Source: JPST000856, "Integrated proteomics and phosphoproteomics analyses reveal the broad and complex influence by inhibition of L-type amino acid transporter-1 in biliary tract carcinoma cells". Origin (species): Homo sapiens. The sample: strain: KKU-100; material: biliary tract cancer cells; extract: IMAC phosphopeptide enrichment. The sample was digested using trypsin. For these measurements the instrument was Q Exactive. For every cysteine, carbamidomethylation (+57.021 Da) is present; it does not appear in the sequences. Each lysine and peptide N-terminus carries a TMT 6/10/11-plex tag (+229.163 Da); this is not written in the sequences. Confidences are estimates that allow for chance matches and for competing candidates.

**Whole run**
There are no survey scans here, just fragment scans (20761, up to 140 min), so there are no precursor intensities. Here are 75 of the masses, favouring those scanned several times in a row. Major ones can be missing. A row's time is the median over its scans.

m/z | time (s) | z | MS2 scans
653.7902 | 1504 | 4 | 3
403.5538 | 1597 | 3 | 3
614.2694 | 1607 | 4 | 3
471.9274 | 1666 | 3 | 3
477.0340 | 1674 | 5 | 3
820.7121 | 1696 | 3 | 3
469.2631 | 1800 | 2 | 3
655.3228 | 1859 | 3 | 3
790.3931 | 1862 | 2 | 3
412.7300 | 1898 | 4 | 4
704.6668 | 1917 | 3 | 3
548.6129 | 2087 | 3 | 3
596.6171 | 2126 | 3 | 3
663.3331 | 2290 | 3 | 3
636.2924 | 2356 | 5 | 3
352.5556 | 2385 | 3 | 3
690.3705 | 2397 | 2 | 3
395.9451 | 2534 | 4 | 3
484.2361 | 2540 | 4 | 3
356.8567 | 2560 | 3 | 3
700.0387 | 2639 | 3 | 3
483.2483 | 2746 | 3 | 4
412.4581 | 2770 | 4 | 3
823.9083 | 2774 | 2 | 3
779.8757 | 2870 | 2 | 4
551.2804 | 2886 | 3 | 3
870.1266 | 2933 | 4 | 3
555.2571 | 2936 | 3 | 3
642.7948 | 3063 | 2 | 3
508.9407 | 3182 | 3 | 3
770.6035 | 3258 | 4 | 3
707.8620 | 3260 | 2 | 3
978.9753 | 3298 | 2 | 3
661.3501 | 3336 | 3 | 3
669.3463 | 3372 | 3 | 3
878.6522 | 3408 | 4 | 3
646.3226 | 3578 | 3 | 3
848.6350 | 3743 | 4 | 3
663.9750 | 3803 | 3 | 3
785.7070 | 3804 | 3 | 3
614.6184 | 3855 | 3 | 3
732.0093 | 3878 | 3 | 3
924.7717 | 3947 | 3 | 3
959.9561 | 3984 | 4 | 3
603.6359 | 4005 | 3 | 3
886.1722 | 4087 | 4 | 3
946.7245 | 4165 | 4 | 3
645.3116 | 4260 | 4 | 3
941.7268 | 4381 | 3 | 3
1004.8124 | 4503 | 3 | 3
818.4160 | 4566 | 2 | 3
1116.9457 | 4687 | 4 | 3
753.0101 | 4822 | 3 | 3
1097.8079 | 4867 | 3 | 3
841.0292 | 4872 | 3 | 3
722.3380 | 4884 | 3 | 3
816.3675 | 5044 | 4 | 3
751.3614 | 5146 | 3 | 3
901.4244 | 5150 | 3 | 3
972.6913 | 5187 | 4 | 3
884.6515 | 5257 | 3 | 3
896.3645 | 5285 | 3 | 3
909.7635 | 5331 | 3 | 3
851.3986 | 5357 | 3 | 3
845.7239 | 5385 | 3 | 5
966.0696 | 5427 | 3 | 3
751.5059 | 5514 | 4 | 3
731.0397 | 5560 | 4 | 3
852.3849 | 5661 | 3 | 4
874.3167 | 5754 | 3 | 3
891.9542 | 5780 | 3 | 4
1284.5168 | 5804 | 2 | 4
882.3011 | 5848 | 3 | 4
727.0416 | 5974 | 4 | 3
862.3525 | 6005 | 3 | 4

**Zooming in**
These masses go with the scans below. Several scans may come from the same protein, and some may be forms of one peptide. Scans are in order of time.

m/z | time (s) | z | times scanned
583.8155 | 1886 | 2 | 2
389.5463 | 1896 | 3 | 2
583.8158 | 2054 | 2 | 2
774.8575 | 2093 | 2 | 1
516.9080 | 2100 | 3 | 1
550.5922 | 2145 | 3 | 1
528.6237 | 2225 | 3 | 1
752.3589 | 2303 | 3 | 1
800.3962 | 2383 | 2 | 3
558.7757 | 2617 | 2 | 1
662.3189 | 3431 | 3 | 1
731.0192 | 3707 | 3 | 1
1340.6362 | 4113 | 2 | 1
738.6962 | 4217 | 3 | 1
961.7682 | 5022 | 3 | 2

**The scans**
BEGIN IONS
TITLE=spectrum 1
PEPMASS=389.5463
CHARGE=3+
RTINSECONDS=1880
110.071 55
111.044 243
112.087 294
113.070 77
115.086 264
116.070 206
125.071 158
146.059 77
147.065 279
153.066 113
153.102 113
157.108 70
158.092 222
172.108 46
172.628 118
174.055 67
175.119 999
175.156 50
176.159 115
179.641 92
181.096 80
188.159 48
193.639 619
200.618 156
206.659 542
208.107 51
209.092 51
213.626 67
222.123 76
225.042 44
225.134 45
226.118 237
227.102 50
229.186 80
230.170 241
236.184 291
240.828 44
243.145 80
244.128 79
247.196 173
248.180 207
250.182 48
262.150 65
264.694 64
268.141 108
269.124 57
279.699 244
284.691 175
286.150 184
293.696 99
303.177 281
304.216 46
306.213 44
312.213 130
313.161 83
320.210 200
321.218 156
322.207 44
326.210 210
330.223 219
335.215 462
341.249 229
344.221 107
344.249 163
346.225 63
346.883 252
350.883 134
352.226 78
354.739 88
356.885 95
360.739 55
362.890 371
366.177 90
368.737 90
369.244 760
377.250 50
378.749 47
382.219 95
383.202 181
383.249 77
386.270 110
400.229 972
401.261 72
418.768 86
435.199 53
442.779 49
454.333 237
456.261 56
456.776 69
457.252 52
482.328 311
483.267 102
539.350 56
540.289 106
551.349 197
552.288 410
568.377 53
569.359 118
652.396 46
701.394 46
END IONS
Identified fragments: 175.119 -> y1 | 303.177 -> y2 | 400.229 -> y3 | 200.618 -> y3++ | 386.270 -> b1 | 193.639 -> b1++ | 250.182 -> b2++ | 293.696 -> b3++ | 157.108 -> y1-H2O | 158.092 -> y1-NH3 | 286.150 -> y2-NH3 | 382.219 -> y3-H2O | 383.202 -> y3-NH3 | 483.267 -> y4-H3PO4 | 482.328 -> b2-NH3 | 568.377 -> b3-H2O | 569.359 -> b3-NH3 | 284.691 -> b3-H2O++ | 335.215 -> b4-H3PO4++ | 356.885 -> p-H3PO4+++ | 112.087 -> imm R-NH3 | 230.170 -> tag ion
Possible identities:
  RLST[Phospho]PQR | probable
  RLS[Phospho]TPQR | outside chance
The peaks do not settle the modification site.

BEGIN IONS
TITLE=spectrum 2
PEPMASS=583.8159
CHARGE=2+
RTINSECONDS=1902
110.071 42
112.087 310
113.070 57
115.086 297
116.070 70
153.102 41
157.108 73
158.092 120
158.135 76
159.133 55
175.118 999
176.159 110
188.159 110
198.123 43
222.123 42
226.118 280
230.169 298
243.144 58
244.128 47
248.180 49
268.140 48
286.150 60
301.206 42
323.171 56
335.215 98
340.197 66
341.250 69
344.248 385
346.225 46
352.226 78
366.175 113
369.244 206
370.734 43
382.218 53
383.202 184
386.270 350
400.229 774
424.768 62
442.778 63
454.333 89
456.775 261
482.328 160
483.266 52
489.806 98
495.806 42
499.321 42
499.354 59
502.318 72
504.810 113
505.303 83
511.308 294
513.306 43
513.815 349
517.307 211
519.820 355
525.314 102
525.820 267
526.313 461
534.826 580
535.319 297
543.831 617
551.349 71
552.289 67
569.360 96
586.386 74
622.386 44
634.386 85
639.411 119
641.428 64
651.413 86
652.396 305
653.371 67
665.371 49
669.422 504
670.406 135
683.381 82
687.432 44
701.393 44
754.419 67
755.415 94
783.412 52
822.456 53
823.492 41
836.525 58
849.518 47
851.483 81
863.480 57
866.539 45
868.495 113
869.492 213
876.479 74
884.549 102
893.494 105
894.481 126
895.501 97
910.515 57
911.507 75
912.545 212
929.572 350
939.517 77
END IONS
Same neutral mass as scan 1, at another charge and at about the same time. The peaks in common include scan 1's b1, y1 and y3.
Identified fragments: 175.118 -> y1 | 400.229 -> y3 | 386.270 -> b1 | 499.354 -> b2 | 586.386 -> b3 | 157.108 -> y1-H2O | 158.092 -> y1-NH3 | 286.150 -> y2-NH3 | 382.218 -> y3-H2O | 383.202 -> y3-NH3 | 483.266 -> y4-H3PO4 | 683.381 -> y6-H3PO4 | 482.328 -> b2-NH3 | 569.360 -> b3-NH3 | 669.422 -> b4-H3PO4 | 335.215 -> b4-H3PO4++ | 534.826 -> p-H3PO4++ | 112.087 -> imm R-NH3 | 230.169 -> tag ion
Possible identities:
  RLST[Phospho]PQR | probable

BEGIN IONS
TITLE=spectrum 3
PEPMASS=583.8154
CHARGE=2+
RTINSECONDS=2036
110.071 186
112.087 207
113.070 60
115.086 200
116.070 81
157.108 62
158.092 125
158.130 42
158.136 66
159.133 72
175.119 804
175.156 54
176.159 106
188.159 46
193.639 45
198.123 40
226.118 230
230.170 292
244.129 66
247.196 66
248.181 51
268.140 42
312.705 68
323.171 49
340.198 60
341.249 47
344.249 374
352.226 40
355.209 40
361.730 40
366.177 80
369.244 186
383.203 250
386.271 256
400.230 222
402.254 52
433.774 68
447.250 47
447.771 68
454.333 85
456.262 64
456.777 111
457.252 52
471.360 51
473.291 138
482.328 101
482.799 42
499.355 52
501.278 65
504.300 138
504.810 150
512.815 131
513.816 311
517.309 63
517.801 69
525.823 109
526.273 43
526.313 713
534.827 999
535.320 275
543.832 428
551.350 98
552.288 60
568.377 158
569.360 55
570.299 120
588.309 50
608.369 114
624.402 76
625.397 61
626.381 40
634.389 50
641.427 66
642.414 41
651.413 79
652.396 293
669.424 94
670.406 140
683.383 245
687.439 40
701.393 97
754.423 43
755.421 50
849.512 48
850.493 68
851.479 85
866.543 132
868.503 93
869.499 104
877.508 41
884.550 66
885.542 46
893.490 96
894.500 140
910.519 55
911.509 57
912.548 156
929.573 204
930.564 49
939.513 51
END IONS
The same neutral mass as scan 1, in a different charge state, but 3 min later. A modification may sit on another residue here, which would move the fragments between the two sites. Recurring here: that scan's b1, y1 and y3.
Identified fragments: 175.119 -> y1 | 400.230 -> y3 | 501.278 -> y4 | 386.271 -> b1 | 499.355 -> b2 | 157.108 -> y1-H2O | 158.092 -> y1-NH3 | 383.203 -> y3-NH3 | 570.299 -> y5-H3PO4 | 683.383 -> y6-H3PO4 | 482.328 -> b2-NH3 | 568.377 -> b3-H3PO4 | 669.424 -> b4-H3PO4 | 447.771 -> b6-H3PO4++ | 471.360 -> a2 | 534.827 -> p-H3PO4++ | 112.087 -> imm R-NH3 | 230.170 -> tag ion
Possible identities:
  RLS[Phospho]TPQR | favoured
  RLST[Phospho]PQR | outside chance
The peaks do not settle the modification site.

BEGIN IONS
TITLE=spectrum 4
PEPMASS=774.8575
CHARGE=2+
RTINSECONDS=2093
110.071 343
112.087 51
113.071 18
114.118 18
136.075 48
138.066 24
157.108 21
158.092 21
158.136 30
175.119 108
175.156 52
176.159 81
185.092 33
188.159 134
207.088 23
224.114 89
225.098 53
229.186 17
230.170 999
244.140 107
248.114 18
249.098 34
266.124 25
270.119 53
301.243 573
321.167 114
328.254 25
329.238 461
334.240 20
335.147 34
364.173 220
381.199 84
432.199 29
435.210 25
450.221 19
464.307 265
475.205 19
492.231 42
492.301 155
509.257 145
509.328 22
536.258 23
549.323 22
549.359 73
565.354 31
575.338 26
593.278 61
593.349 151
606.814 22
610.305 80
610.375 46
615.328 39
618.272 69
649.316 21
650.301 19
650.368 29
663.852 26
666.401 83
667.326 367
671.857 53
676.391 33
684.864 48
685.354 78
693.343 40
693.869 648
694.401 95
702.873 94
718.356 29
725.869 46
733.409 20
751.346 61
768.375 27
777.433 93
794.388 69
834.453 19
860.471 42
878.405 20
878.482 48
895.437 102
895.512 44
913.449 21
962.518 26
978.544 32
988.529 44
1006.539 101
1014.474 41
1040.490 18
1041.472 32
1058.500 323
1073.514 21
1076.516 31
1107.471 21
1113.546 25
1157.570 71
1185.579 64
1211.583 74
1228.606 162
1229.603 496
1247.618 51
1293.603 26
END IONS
Identified fragments: 175.119 -> y1 | 329.238 -> b1 | 492.301 -> b2 | 593.349 -> b3 | 694.401 -> b4 | 157.108 -> y1-H2O | 158.092 -> y1-NH3 | 244.140 -> y2-H3PO4 | 381.199 -> y3-H3PO4 | 509.257 -> y4-H3PO4 | 610.305 -> y5-H3PO4 | 575.338 -> b3-H2O | 676.391 -> b4-H2O | 777.433 -> b5-CH4SO | 878.482 -> b6-CH4SO | 1006.539 -> b7-CH4SO | 301.243 -> a1 | 464.307 -> a2 | 565.354 -> a3 | 666.401 -> a4 | 725.869 -> p-H3PO4++ | 110.071 -> imm H | 112.087 -> imm R-NH3 | 136.075 -> imm Y | 230.170 -> tag ion
Possible identities:
  VYTTM[Oxidation]TQHS[Phospho]R | secure

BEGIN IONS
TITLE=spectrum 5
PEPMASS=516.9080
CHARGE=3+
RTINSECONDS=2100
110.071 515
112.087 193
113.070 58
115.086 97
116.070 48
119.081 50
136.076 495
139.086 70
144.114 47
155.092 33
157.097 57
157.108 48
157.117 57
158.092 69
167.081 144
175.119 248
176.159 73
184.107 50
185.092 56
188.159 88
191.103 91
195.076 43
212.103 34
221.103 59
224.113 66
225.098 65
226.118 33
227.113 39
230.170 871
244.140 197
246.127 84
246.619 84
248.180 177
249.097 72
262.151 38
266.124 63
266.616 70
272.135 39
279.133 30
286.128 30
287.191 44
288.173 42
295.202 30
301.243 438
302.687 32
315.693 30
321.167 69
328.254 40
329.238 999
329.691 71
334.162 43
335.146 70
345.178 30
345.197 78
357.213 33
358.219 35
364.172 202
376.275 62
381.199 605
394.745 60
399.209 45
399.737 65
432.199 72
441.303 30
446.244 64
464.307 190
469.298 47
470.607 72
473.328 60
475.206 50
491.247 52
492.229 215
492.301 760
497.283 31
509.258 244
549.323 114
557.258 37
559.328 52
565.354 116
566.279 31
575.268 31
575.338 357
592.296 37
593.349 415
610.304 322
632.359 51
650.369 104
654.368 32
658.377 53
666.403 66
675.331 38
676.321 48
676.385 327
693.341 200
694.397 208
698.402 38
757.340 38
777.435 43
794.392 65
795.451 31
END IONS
The same neutral mass as scan 4, in a different charge state and at about the same time. The peaks in common include that scan's b1, b2, b3, b4 and y1.
Identified fragments: 175.119 -> y1 | 329.238 -> b1 | 492.301 -> b2 | 593.349 -> b3 | 694.397 -> b4 | 157.108 -> y1-H2O | 158.092 -> y1-NH3 | 244.140 -> y2-H3PO4 | 381.199 -> y3-H3PO4 | 191.103 -> y3-H3PO4++ | 509.258 -> y4-H3PO4 | 610.304 -> y5-H3PO4 | 757.340 -> y6-H3PO4 | 575.338 -> b3-H2O | 676.385 -> b4-H2O | 777.435 -> b5-CH4SO | 301.243 -> a1 | 464.307 -> a2 | 565.354 -> a3 | 666.403 -> a4 | 266.124 -> int. QH | 110.071 -> imm H | 112.087 -> imm R-NH3 | 136.076 -> imm Y | 230.170 -> tag ion
Possible identities:
  VYTTM[Oxidation]TQHS[Phospho]R | secure

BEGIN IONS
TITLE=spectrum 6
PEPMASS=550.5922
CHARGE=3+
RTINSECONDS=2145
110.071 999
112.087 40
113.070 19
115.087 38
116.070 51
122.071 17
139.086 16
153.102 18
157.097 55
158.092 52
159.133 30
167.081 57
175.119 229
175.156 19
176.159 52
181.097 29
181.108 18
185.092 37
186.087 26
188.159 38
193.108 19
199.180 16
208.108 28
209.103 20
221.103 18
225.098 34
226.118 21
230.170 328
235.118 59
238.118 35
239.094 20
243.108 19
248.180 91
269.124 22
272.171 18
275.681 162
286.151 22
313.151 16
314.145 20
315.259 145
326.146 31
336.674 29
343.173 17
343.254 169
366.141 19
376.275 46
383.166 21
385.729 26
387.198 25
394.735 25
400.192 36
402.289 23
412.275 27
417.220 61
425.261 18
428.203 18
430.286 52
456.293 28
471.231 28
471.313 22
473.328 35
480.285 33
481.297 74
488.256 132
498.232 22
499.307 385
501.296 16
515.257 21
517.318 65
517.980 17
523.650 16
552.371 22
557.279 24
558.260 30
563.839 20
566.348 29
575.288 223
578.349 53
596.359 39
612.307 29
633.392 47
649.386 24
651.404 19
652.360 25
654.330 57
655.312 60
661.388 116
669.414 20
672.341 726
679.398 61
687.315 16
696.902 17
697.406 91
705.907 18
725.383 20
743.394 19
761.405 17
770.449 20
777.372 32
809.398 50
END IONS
Identified fragments: 175.119 -> y1 | 417.220 -> y4 | 488.256 -> y5 | 575.288 -> y6 | 672.341 -> y7 | 336.674 -> y7++ | 809.398 -> y8 | 343.254 -> b1 | 430.286 -> b2 | 158.092 -> y1-NH3 | 286.151 -> y2-NH3 | 343.173 -> y3-NH3 | 400.192 -> y4-NH3 | 471.231 -> y5-NH3 | 557.279 -> y6-H2O | 558.260 -> y6-NH3 | 654.330 -> y7-H2O | 655.312 -> y7-NH3 | 412.275 -> b2-H2O | 499.307 -> b3-H3PO4 | 596.359 -> b4-H3PO4 | 743.394 -> b5-H3PO4 | 777.372 -> b5-CH4SO | 315.259 -> a1 | 402.289 -> a2 | 157.097 -> int. PS-CO | 167.081 -> int. PS-H2O | 185.092 -> int. PS | 186.087 -> int. GQ | 235.118 -> int. HP | 243.108 -> int. GGQ | 313.151 -> int. PSAG | 314.145 -> int. AGGQ | 498.232 -> int. PSAGGQ | 110.071 -> imm H | 112.087 -> imm R-NH3 | 230.170 -> tag ion
Possible identities:
  ISS[Phospho]PM[Oxidation]HPSAGGQR | secure

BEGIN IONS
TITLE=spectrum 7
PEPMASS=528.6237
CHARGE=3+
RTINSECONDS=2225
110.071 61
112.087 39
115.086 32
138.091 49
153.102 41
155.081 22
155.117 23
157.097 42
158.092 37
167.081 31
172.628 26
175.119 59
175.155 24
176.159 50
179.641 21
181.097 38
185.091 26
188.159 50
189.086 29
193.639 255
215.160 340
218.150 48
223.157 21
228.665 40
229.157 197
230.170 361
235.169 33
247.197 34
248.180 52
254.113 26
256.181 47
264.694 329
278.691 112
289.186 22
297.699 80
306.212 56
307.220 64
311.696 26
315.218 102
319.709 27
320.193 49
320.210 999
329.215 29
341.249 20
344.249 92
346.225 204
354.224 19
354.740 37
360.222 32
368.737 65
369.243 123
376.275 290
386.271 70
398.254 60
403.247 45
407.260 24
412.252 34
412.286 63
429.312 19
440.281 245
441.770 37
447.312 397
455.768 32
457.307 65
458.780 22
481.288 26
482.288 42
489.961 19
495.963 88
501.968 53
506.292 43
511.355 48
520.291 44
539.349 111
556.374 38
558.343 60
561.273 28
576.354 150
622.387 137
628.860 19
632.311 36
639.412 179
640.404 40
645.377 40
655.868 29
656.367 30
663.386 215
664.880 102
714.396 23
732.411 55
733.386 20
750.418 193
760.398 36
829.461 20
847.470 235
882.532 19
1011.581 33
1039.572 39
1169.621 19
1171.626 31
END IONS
Identified fragments: 376.275 -> y1 | 447.312 -> y2 | 386.271 -> b1 | 193.639 -> b1++ | 457.307 -> b2 | 229.157 -> b2++ | 556.374 -> b3 | 278.691 -> b3++ | 558.343 -> y3-NH3 | 645.377 -> y4-NH3 | 440.281 -> b2-NH3 | 539.349 -> b3-NH3 | 639.412 -> b4-H3PO4 | 320.210 -> b4-H3PO4++ | 520.291 -> b8-H3PO4++ | 429.312 -> a2 | 495.963 -> p-H3PO4+++ | 112.087 -> imm R-NH3 | 230.170 -> tag ion
Possible identities:
  RAVT[Phospho]NASQAK | probable

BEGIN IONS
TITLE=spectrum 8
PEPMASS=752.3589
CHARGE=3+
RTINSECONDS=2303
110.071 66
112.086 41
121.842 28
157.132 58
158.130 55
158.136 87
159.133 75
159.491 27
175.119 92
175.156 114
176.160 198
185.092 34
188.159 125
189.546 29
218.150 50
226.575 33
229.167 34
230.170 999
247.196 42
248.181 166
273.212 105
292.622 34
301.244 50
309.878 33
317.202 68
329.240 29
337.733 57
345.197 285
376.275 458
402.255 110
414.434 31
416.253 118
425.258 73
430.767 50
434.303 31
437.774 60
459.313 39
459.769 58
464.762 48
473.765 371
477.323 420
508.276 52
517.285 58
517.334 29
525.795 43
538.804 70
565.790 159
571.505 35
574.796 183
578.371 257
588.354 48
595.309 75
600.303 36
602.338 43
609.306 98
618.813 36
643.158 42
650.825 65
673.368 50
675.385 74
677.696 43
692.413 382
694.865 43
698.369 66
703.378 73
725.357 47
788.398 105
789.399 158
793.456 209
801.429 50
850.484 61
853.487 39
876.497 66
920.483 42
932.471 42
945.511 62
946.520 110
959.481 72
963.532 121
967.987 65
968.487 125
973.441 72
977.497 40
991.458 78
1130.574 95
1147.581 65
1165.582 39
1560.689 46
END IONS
Identified fragments: 376.275 -> y1 | 477.323 -> y2 | 578.371 -> y3 | 692.413 -> y4 | 793.456 -> y5 | 345.197 -> b1 | 416.253 -> b3++ | 946.520 -> b4 | 473.765 -> b4++ | 459.313 -> y2-H2O | 675.385 -> y4-NH3 | 876.497 -> y6-CH4SO | 963.532 -> y7-CH4SO | 464.762 -> b4-H2O++ | 508.276 -> b5-H3PO4++ | 1130.574 -> b6-H3PO4 | 565.790 -> b6-H3PO4++ | 609.306 -> b7-H3PO4++ | 317.202 -> a1 | 602.338 -> int. KED | 230.170 -> tag ion
Possible identities:
  DKEDS[Phospho]DSM[Oxidation]TNTTK | favoured
  DKEDSDS[Phospho]M[Oxidation]TNTTK | outside chance
The peaks do not settle the modification site.

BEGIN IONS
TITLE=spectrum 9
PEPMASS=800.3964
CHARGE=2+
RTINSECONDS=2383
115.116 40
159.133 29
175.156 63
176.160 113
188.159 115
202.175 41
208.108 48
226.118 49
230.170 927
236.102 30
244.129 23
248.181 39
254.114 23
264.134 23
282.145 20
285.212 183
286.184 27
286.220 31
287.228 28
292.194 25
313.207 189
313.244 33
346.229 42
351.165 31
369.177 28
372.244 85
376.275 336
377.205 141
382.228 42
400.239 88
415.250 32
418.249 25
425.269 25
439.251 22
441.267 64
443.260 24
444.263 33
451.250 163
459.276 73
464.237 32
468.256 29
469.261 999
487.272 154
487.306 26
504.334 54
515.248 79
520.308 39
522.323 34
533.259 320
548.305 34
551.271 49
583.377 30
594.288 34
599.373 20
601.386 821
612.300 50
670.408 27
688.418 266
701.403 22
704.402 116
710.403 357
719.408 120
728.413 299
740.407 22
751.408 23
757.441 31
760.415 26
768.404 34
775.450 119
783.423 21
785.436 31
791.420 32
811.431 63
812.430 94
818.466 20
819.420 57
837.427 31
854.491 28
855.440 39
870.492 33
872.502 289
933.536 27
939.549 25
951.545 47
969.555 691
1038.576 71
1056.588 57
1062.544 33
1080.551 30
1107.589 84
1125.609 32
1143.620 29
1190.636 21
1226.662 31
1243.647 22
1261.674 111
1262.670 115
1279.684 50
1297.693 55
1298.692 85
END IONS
Identified fragments: 376.275 -> y1 | 504.334 -> y2 | 601.386 -> y3 | 688.418 -> y4 | 775.450 -> y5 | 872.502 -> y6 | 969.555 -> y7 | 612.300 -> y9++ | 377.205 -> b1 | 464.237 -> b2 | 487.306 -> y2-NH3 | 583.377 -> y3-H2O | 670.408 -> y4-H2O | 757.441 -> y5-H2O | 854.491 -> y6-H2O | 951.545 -> y7-H2O | 1038.576 -> y8-H3PO4 | 1125.609 -> y9-H3PO4 | 400.239 -> b2-CH4SO | 533.259 -> b3-H3PO4 | 751.408 -> p-H3PO4++ | 264.134 -> int. PPS-H2O | 282.145 -> int. PPS | 369.177 -> int. PPSS | 594.288 -> int. PPSSPQ | 230.170 -> tag ion
Possible identities:
  M[Oxidation]SS[Phospho]PPSSPQK | probable

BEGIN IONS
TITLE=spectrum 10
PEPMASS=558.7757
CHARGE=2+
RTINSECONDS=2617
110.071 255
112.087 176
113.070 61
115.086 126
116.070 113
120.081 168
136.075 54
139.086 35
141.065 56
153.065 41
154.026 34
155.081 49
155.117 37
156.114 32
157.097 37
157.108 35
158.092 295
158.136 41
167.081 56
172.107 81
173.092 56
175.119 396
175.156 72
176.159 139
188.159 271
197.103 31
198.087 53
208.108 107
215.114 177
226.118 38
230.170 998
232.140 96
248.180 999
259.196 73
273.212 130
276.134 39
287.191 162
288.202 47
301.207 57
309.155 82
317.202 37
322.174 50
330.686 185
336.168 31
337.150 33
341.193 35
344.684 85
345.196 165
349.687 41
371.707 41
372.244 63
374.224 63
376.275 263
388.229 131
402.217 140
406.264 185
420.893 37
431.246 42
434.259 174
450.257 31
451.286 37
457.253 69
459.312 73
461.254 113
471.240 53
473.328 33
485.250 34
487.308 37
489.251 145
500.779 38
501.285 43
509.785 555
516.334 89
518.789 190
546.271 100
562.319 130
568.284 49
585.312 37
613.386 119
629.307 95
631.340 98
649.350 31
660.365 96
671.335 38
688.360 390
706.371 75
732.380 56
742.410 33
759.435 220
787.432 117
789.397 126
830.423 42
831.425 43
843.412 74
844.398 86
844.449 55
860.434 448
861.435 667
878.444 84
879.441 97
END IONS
Identified fragments: 175.119 -> y1 | 232.140 -> y2 | 388.229 -> y4 | 287.191 -> b1 | 434.259 -> b2 | 562.319 -> b3 | 157.108 -> y1-H2O | 158.092 -> y1-NH3 | 215.114 -> y2-NH3 | 457.253 -> y5-H3PO4 | 585.312 -> y6-H3PO4 | 732.380 -> y7-H3PO4 | 631.340 -> b4-H3PO4 | 688.360 -> b5-H3PO4 | 787.432 -> b6-H3PO4 | 844.449 -> b7-H3PO4 | 259.196 -> a1 | 406.264 -> a2 | 509.785 -> p-H3PO4++ | 112.087 -> imm R-NH3 | 120.081 -> imm F | 230.170 -> tag ion
Possible identities:
  GFQS[Phospho]GVGR | secure

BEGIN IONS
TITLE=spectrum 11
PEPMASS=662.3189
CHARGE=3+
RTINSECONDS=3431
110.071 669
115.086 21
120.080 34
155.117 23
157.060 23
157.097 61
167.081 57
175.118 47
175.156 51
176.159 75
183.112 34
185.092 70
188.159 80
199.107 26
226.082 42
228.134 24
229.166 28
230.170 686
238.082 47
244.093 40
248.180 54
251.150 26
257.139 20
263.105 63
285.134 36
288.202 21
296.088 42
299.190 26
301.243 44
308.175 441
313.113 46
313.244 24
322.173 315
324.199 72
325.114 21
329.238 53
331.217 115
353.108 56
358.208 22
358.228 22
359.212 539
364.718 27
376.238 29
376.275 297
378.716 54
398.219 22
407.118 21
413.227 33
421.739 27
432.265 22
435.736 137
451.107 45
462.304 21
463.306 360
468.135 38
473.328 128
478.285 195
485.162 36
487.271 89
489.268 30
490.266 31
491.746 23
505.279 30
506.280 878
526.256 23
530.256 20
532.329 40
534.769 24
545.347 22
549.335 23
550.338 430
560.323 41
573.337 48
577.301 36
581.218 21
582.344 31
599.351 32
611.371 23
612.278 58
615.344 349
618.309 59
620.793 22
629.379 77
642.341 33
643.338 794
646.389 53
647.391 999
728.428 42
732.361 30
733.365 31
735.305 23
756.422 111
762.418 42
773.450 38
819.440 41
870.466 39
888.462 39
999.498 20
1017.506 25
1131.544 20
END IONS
Identified fragments: 376.275 -> y1 | 463.306 -> y2 | 550.338 -> y3 | 647.391 -> y4 | 324.199 -> y4++ | 762.418 -> y5 | 819.440 -> y6 | 359.212 -> b1 | 506.280 -> b2 | 643.338 -> b3 | 322.173 -> b3++ | 756.422 -> b4 | 378.716 -> b4++ | 870.466 -> b5 | 435.736 -> b5++ | 999.498 -> b6 | 532.329 -> y3-H2O | 629.379 -> y4-H2O | 888.462 -> y7-H3PO4 | 1017.506 -> y8-H3PO4 | 1131.544 -> y9-H3PO4 | 491.746 -> b6-NH3++ | 534.769 -> b7-H3PO4++ | 620.793 -> b9-H3PO4++ | 331.217 -> a1 | 478.285 -> a2 | 615.344 -> a3 | 728.428 -> a4 | 157.097 -> int. PS-CO | 167.081 -> int. PS-H2O | 185.092 -> int. PS | 226.082 -> int. NE-H2O | 228.134 -> int. LN | 244.093 -> int. NE | 251.150 -> int. HL | 257.139 -> int. FH-CO | 285.134 -> int. FH | 398.219 -> int. FHL | 110.071 -> imm H | 120.080 -> imm F | 230.170 -> tag ion
Possible identities:
  EFHLNES[Phospho]GDPSSK | secure

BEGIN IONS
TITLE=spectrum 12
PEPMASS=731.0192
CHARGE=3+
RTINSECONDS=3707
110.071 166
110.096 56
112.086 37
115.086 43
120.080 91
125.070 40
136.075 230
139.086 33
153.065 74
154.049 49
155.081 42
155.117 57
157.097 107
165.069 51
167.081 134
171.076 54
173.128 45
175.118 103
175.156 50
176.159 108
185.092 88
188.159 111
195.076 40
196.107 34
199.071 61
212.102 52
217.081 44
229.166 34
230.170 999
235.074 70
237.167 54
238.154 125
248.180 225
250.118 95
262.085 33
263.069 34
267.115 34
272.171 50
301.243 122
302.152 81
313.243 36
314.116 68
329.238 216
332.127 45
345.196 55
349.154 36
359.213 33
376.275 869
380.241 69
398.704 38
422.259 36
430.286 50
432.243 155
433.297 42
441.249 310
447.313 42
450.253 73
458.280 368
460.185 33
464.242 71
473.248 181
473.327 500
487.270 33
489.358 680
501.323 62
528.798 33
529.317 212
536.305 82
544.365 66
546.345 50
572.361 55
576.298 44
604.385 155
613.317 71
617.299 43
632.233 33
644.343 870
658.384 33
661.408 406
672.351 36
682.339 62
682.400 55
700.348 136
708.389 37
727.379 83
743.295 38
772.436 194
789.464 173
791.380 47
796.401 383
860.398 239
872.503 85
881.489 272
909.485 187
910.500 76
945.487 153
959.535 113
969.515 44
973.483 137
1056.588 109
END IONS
Identified fragments: 376.275 -> y1 | 489.358 -> y2 | 604.385 -> y3 | 661.408 -> y4 | 789.464 -> y5 | 329.238 -> b1 | 458.280 -> b2 | 529.317 -> b3 | 644.343 -> b4 | 791.380 -> b5 | 772.436 -> y5-NH3 | 872.503 -> y6-CH4SO | 959.535 -> y7-CH4SO | 1056.588 -> y8-CH4SO | 727.379 -> b5-CH4SO | 860.398 -> b6-H3PO4 | 973.483 -> b7-H3PO4 | 301.243 -> a1 | 430.286 -> a2 | 501.323 -> a3 | 314.116 -> int. PSM[Oxidation]-H2O | 332.127 -> int. PSM[Oxidation] | 460.185 -> int. PSM[Oxidation]Q | 632.233 -> int. PSM[Oxidation]QGD | 230.170 -> tag ion
Possible identities:
  VEADM[Oxidation]S[Phospho]LPSM[Oxidation]QGDLK | probable
  VEADM[Oxidation]SLPS[Phospho]M[Oxidation]QGDLK | outside chance
The peaks do not settle the modification site.

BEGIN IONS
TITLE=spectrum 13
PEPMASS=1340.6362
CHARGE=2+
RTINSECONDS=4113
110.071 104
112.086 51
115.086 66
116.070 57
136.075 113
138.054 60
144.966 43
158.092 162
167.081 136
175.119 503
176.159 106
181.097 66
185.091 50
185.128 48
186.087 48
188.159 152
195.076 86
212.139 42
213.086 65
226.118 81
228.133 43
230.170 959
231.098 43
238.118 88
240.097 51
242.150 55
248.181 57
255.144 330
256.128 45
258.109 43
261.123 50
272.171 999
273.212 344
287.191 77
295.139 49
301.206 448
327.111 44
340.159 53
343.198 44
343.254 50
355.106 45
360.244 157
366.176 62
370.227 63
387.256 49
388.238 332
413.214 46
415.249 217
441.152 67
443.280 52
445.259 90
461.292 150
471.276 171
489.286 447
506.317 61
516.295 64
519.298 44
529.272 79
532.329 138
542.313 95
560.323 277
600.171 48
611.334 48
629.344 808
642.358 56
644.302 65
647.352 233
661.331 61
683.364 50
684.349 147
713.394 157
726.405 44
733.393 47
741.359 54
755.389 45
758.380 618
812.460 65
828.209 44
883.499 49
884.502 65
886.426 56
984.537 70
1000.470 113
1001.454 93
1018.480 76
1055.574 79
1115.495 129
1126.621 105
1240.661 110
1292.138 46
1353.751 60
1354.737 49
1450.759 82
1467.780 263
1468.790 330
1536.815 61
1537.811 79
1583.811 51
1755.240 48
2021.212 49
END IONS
Identified fragments: 175.119 -> y1 | 272.171 -> y2 | 529.272 -> y4 | 642.358 -> y5 | 713.394 -> y6 | 812.460 -> y7 | 883.499 -> y8 | 984.537 -> y9 | 1055.574 -> y10 | 1126.621 -> y11 | 1240.661 -> y12 | 1353.751 -> y13 | 1467.780 -> y14 | 301.206 -> b1 | 388.238 -> b2 | 489.286 -> b3 | 560.323 -> b4 | 158.092 -> y1-NH3 | 255.144 -> y2-NH3 | 1450.759 -> y14-NH3 | 370.227 -> b2-H2O | 471.276 -> b3-H2O | 542.313 -> b4-H2O | 629.344 -> b5-H3PO4 | 886.426 -> b7-H3PO4 | 1000.470 -> b8-H3PO4 | 1115.495 -> b9-H3PO4 | 273.212 -> a1 | 360.244 -> a2 | 461.292 -> a3 | 532.329 -> a4 | 185.128 -> int. AL | 186.087 -> int. NA | 228.133 -> int. NI | 240.097 -> int. QE-H2O | 242.150 -> int. LQ | 258.109 -> int. QE | 343.198 -> int. ATAV | 413.214 -> int. NINA | 112.086 -> imm R-NH3 | 230.170 -> tag ion | 1468.790 -> y14 isotope
Possible identities:
  ASTAS[Phospho]PCNN[Deamidated]NINAATAVALQEPR | favoured
  ASTAS[Phospho]PCN[Deamidated]NNINAATAVALQEPR | outside chance

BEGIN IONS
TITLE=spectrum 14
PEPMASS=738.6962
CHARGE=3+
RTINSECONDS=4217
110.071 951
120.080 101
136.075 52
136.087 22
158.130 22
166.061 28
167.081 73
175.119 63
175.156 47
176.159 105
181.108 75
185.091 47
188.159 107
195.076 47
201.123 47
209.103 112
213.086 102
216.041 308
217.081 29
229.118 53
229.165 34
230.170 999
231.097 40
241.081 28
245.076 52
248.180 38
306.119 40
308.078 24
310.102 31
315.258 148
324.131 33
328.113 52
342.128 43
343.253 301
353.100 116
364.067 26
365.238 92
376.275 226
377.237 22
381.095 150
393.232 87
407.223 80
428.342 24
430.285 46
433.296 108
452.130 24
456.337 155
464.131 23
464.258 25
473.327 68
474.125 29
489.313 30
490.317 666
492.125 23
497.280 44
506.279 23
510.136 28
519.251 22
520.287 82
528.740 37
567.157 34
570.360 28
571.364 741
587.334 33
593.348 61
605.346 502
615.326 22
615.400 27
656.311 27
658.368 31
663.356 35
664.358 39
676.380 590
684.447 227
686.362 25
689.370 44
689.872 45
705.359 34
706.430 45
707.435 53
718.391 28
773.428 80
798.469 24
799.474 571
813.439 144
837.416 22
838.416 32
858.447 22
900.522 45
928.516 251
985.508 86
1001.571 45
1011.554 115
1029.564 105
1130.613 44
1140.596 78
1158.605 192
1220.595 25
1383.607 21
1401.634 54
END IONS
Identified fragments: 376.275 -> y1 | 433.296 -> y2 | 490.317 -> y3 | 605.346 -> y4 | 676.380 -> y5 | 813.439 -> y6 | 407.223 -> y6++ | 528.740 -> y7++ | 343.253 -> b1 | 456.337 -> b2 | 571.364 -> b3 | 684.447 -> b4 | 799.474 -> b5 | 928.516 -> b6 | 1029.564 -> b7 | 1158.605 -> b8 | 1401.634 -> b9 | 587.334 -> y4-H2O | 658.368 -> y5-H2O | 1011.554 -> b7-H2O | 1140.596 -> b8-H2O | 315.258 -> a1 | 428.342 -> a2 | 900.522 -> a6 | 1001.571 -> a7 | 1130.613 -> a8 | 181.108 -> int. HA-CO | 201.123 -> int. LD-CO | 209.103 -> int. HA | 213.086 -> int. ET-H2O | 217.081 -> int. DE-CO | 229.118 -> int. LD | 231.097 -> int. ET | 245.076 -> int. DE | 324.131 -> int. HAD | 353.100 -> int. Y[Phospho]H-CO | 381.095 -> int. Y[Phospho]H | 452.130 -> int. Y[Phospho]HA | 474.125 -> int. TEY[Phospho] | 492.125 -> int. EY[Phospho]H-H2O | 510.136 -> int. EY[Phospho]H | 567.157 -> int. Y[Phospho]HAD | 110.071 -> imm H | 136.075 -> imm Y | 216.041 -> imm Y(ph) | 230.170 -> tag ion
Possible identities:
  LLDIDETEY[Phospho]HADGGK | secure

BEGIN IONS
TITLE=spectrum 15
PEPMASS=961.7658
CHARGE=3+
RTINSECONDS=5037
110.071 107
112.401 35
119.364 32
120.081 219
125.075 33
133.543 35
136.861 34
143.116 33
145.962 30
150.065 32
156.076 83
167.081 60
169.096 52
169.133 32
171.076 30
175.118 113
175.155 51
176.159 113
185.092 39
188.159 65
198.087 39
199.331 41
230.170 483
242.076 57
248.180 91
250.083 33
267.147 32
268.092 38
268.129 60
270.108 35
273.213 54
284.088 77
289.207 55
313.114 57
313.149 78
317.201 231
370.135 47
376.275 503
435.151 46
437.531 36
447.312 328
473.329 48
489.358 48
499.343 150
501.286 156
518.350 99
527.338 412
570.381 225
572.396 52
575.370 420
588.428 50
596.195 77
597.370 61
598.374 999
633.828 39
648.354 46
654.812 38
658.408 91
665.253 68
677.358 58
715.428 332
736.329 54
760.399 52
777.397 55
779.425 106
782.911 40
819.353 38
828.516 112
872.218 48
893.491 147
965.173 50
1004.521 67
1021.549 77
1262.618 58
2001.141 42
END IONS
Identified fragments: 376.275 -> y1 | 447.312 -> y2 | 518.350 -> y3 | 575.370 -> y4 | 779.425 -> y6 | 317.201 -> b1 | 527.338 -> b3 | 598.374 -> b4 | 658.408 -> y5-CH4SO | 715.428 -> y6-CH4SO | 828.516 -> y7-CH4SO | 893.491 -> b7-H3PO4 | 1021.549 -> b9-H3PO4 | 289.207 -> a1 | 499.343 -> a3 | 570.381 -> a4 | 169.096 -> int. AP | 435.151 -> int. FDGD | 120.081 -> imm F | 230.170 -> tag ion
Possible identities:
  SPLAPS[Phospho]EGAGS[Phospho]DVFDGDLGM[Oxidation]GAAK | probable

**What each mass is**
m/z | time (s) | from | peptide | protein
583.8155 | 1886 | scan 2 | RLST[Phospho]PQR | AHNAK2
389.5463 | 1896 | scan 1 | RLST[Phospho]PQR (site uncertain) | AHNAK2
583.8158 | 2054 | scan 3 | RLS[Phospho]TPQR (site uncertain) | AHNAK2
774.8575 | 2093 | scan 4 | VYTTM[Oxidation]TQHS[Phospho]R | AHNAK2
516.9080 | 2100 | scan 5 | VYTTM[Oxidation]TQHS[Phospho]R | AHNAK2
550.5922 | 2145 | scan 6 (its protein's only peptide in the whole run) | ISS[Phospho]PM[Oxidation]HPSAGGQR | SUPT5H (rests on one peptide)
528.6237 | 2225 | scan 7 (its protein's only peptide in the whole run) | RAVT[Phospho]NASQAK | SH3RF1 (rests on one peptide)
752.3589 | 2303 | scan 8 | DKEDS[Phospho]DSM[Oxidation]TNTTK (site uncertain) | AHNAK2
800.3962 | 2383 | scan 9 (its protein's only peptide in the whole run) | M[Oxidation]SS[Phospho]PPSSPQK | FNDC3A (rests on one peptide)
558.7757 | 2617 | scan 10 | GFQS[Phospho]GVGR | AHNAK2
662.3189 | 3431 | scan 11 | EFHLNES[Phospho]GDPSSK | SET (or a close relative)
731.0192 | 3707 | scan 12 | VEADM[Oxidation]S[Phospho]LPSM[Oxidation]QGDLK (site uncertain) | AHNAK2
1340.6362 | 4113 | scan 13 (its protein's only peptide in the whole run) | ASTAS[Phospho]PCNN[Deamidated]NINAATAVALQEPR (uncertain) | LARP4 (rests on one peptide)
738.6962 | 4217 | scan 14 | LLDIDETEY[Phospho]HADGGK | ERBB2
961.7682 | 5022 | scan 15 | SPLAPS[Phospho]EGAGS[Phospho]DVFDGDLGM[Oxidation]GAAK | ERBB2

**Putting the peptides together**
- Scans 1, 2, 3, 4, 5, 8, 10 and 12: 5 peptides of Protein AHNAK2 (AHNAK2, Q8IVF2). These scans cover residues 345-352, 507-513, 635-647, 1358-1372 and 5534-5543 of its 5795 residues.
- Scans 14 and 15: 2 peptides of Receptor tyrosine-protein kinase erbB-2 (ERBB2, P04626). These scans cover residues 869-883 and 1073-1096 of its 1255 residues.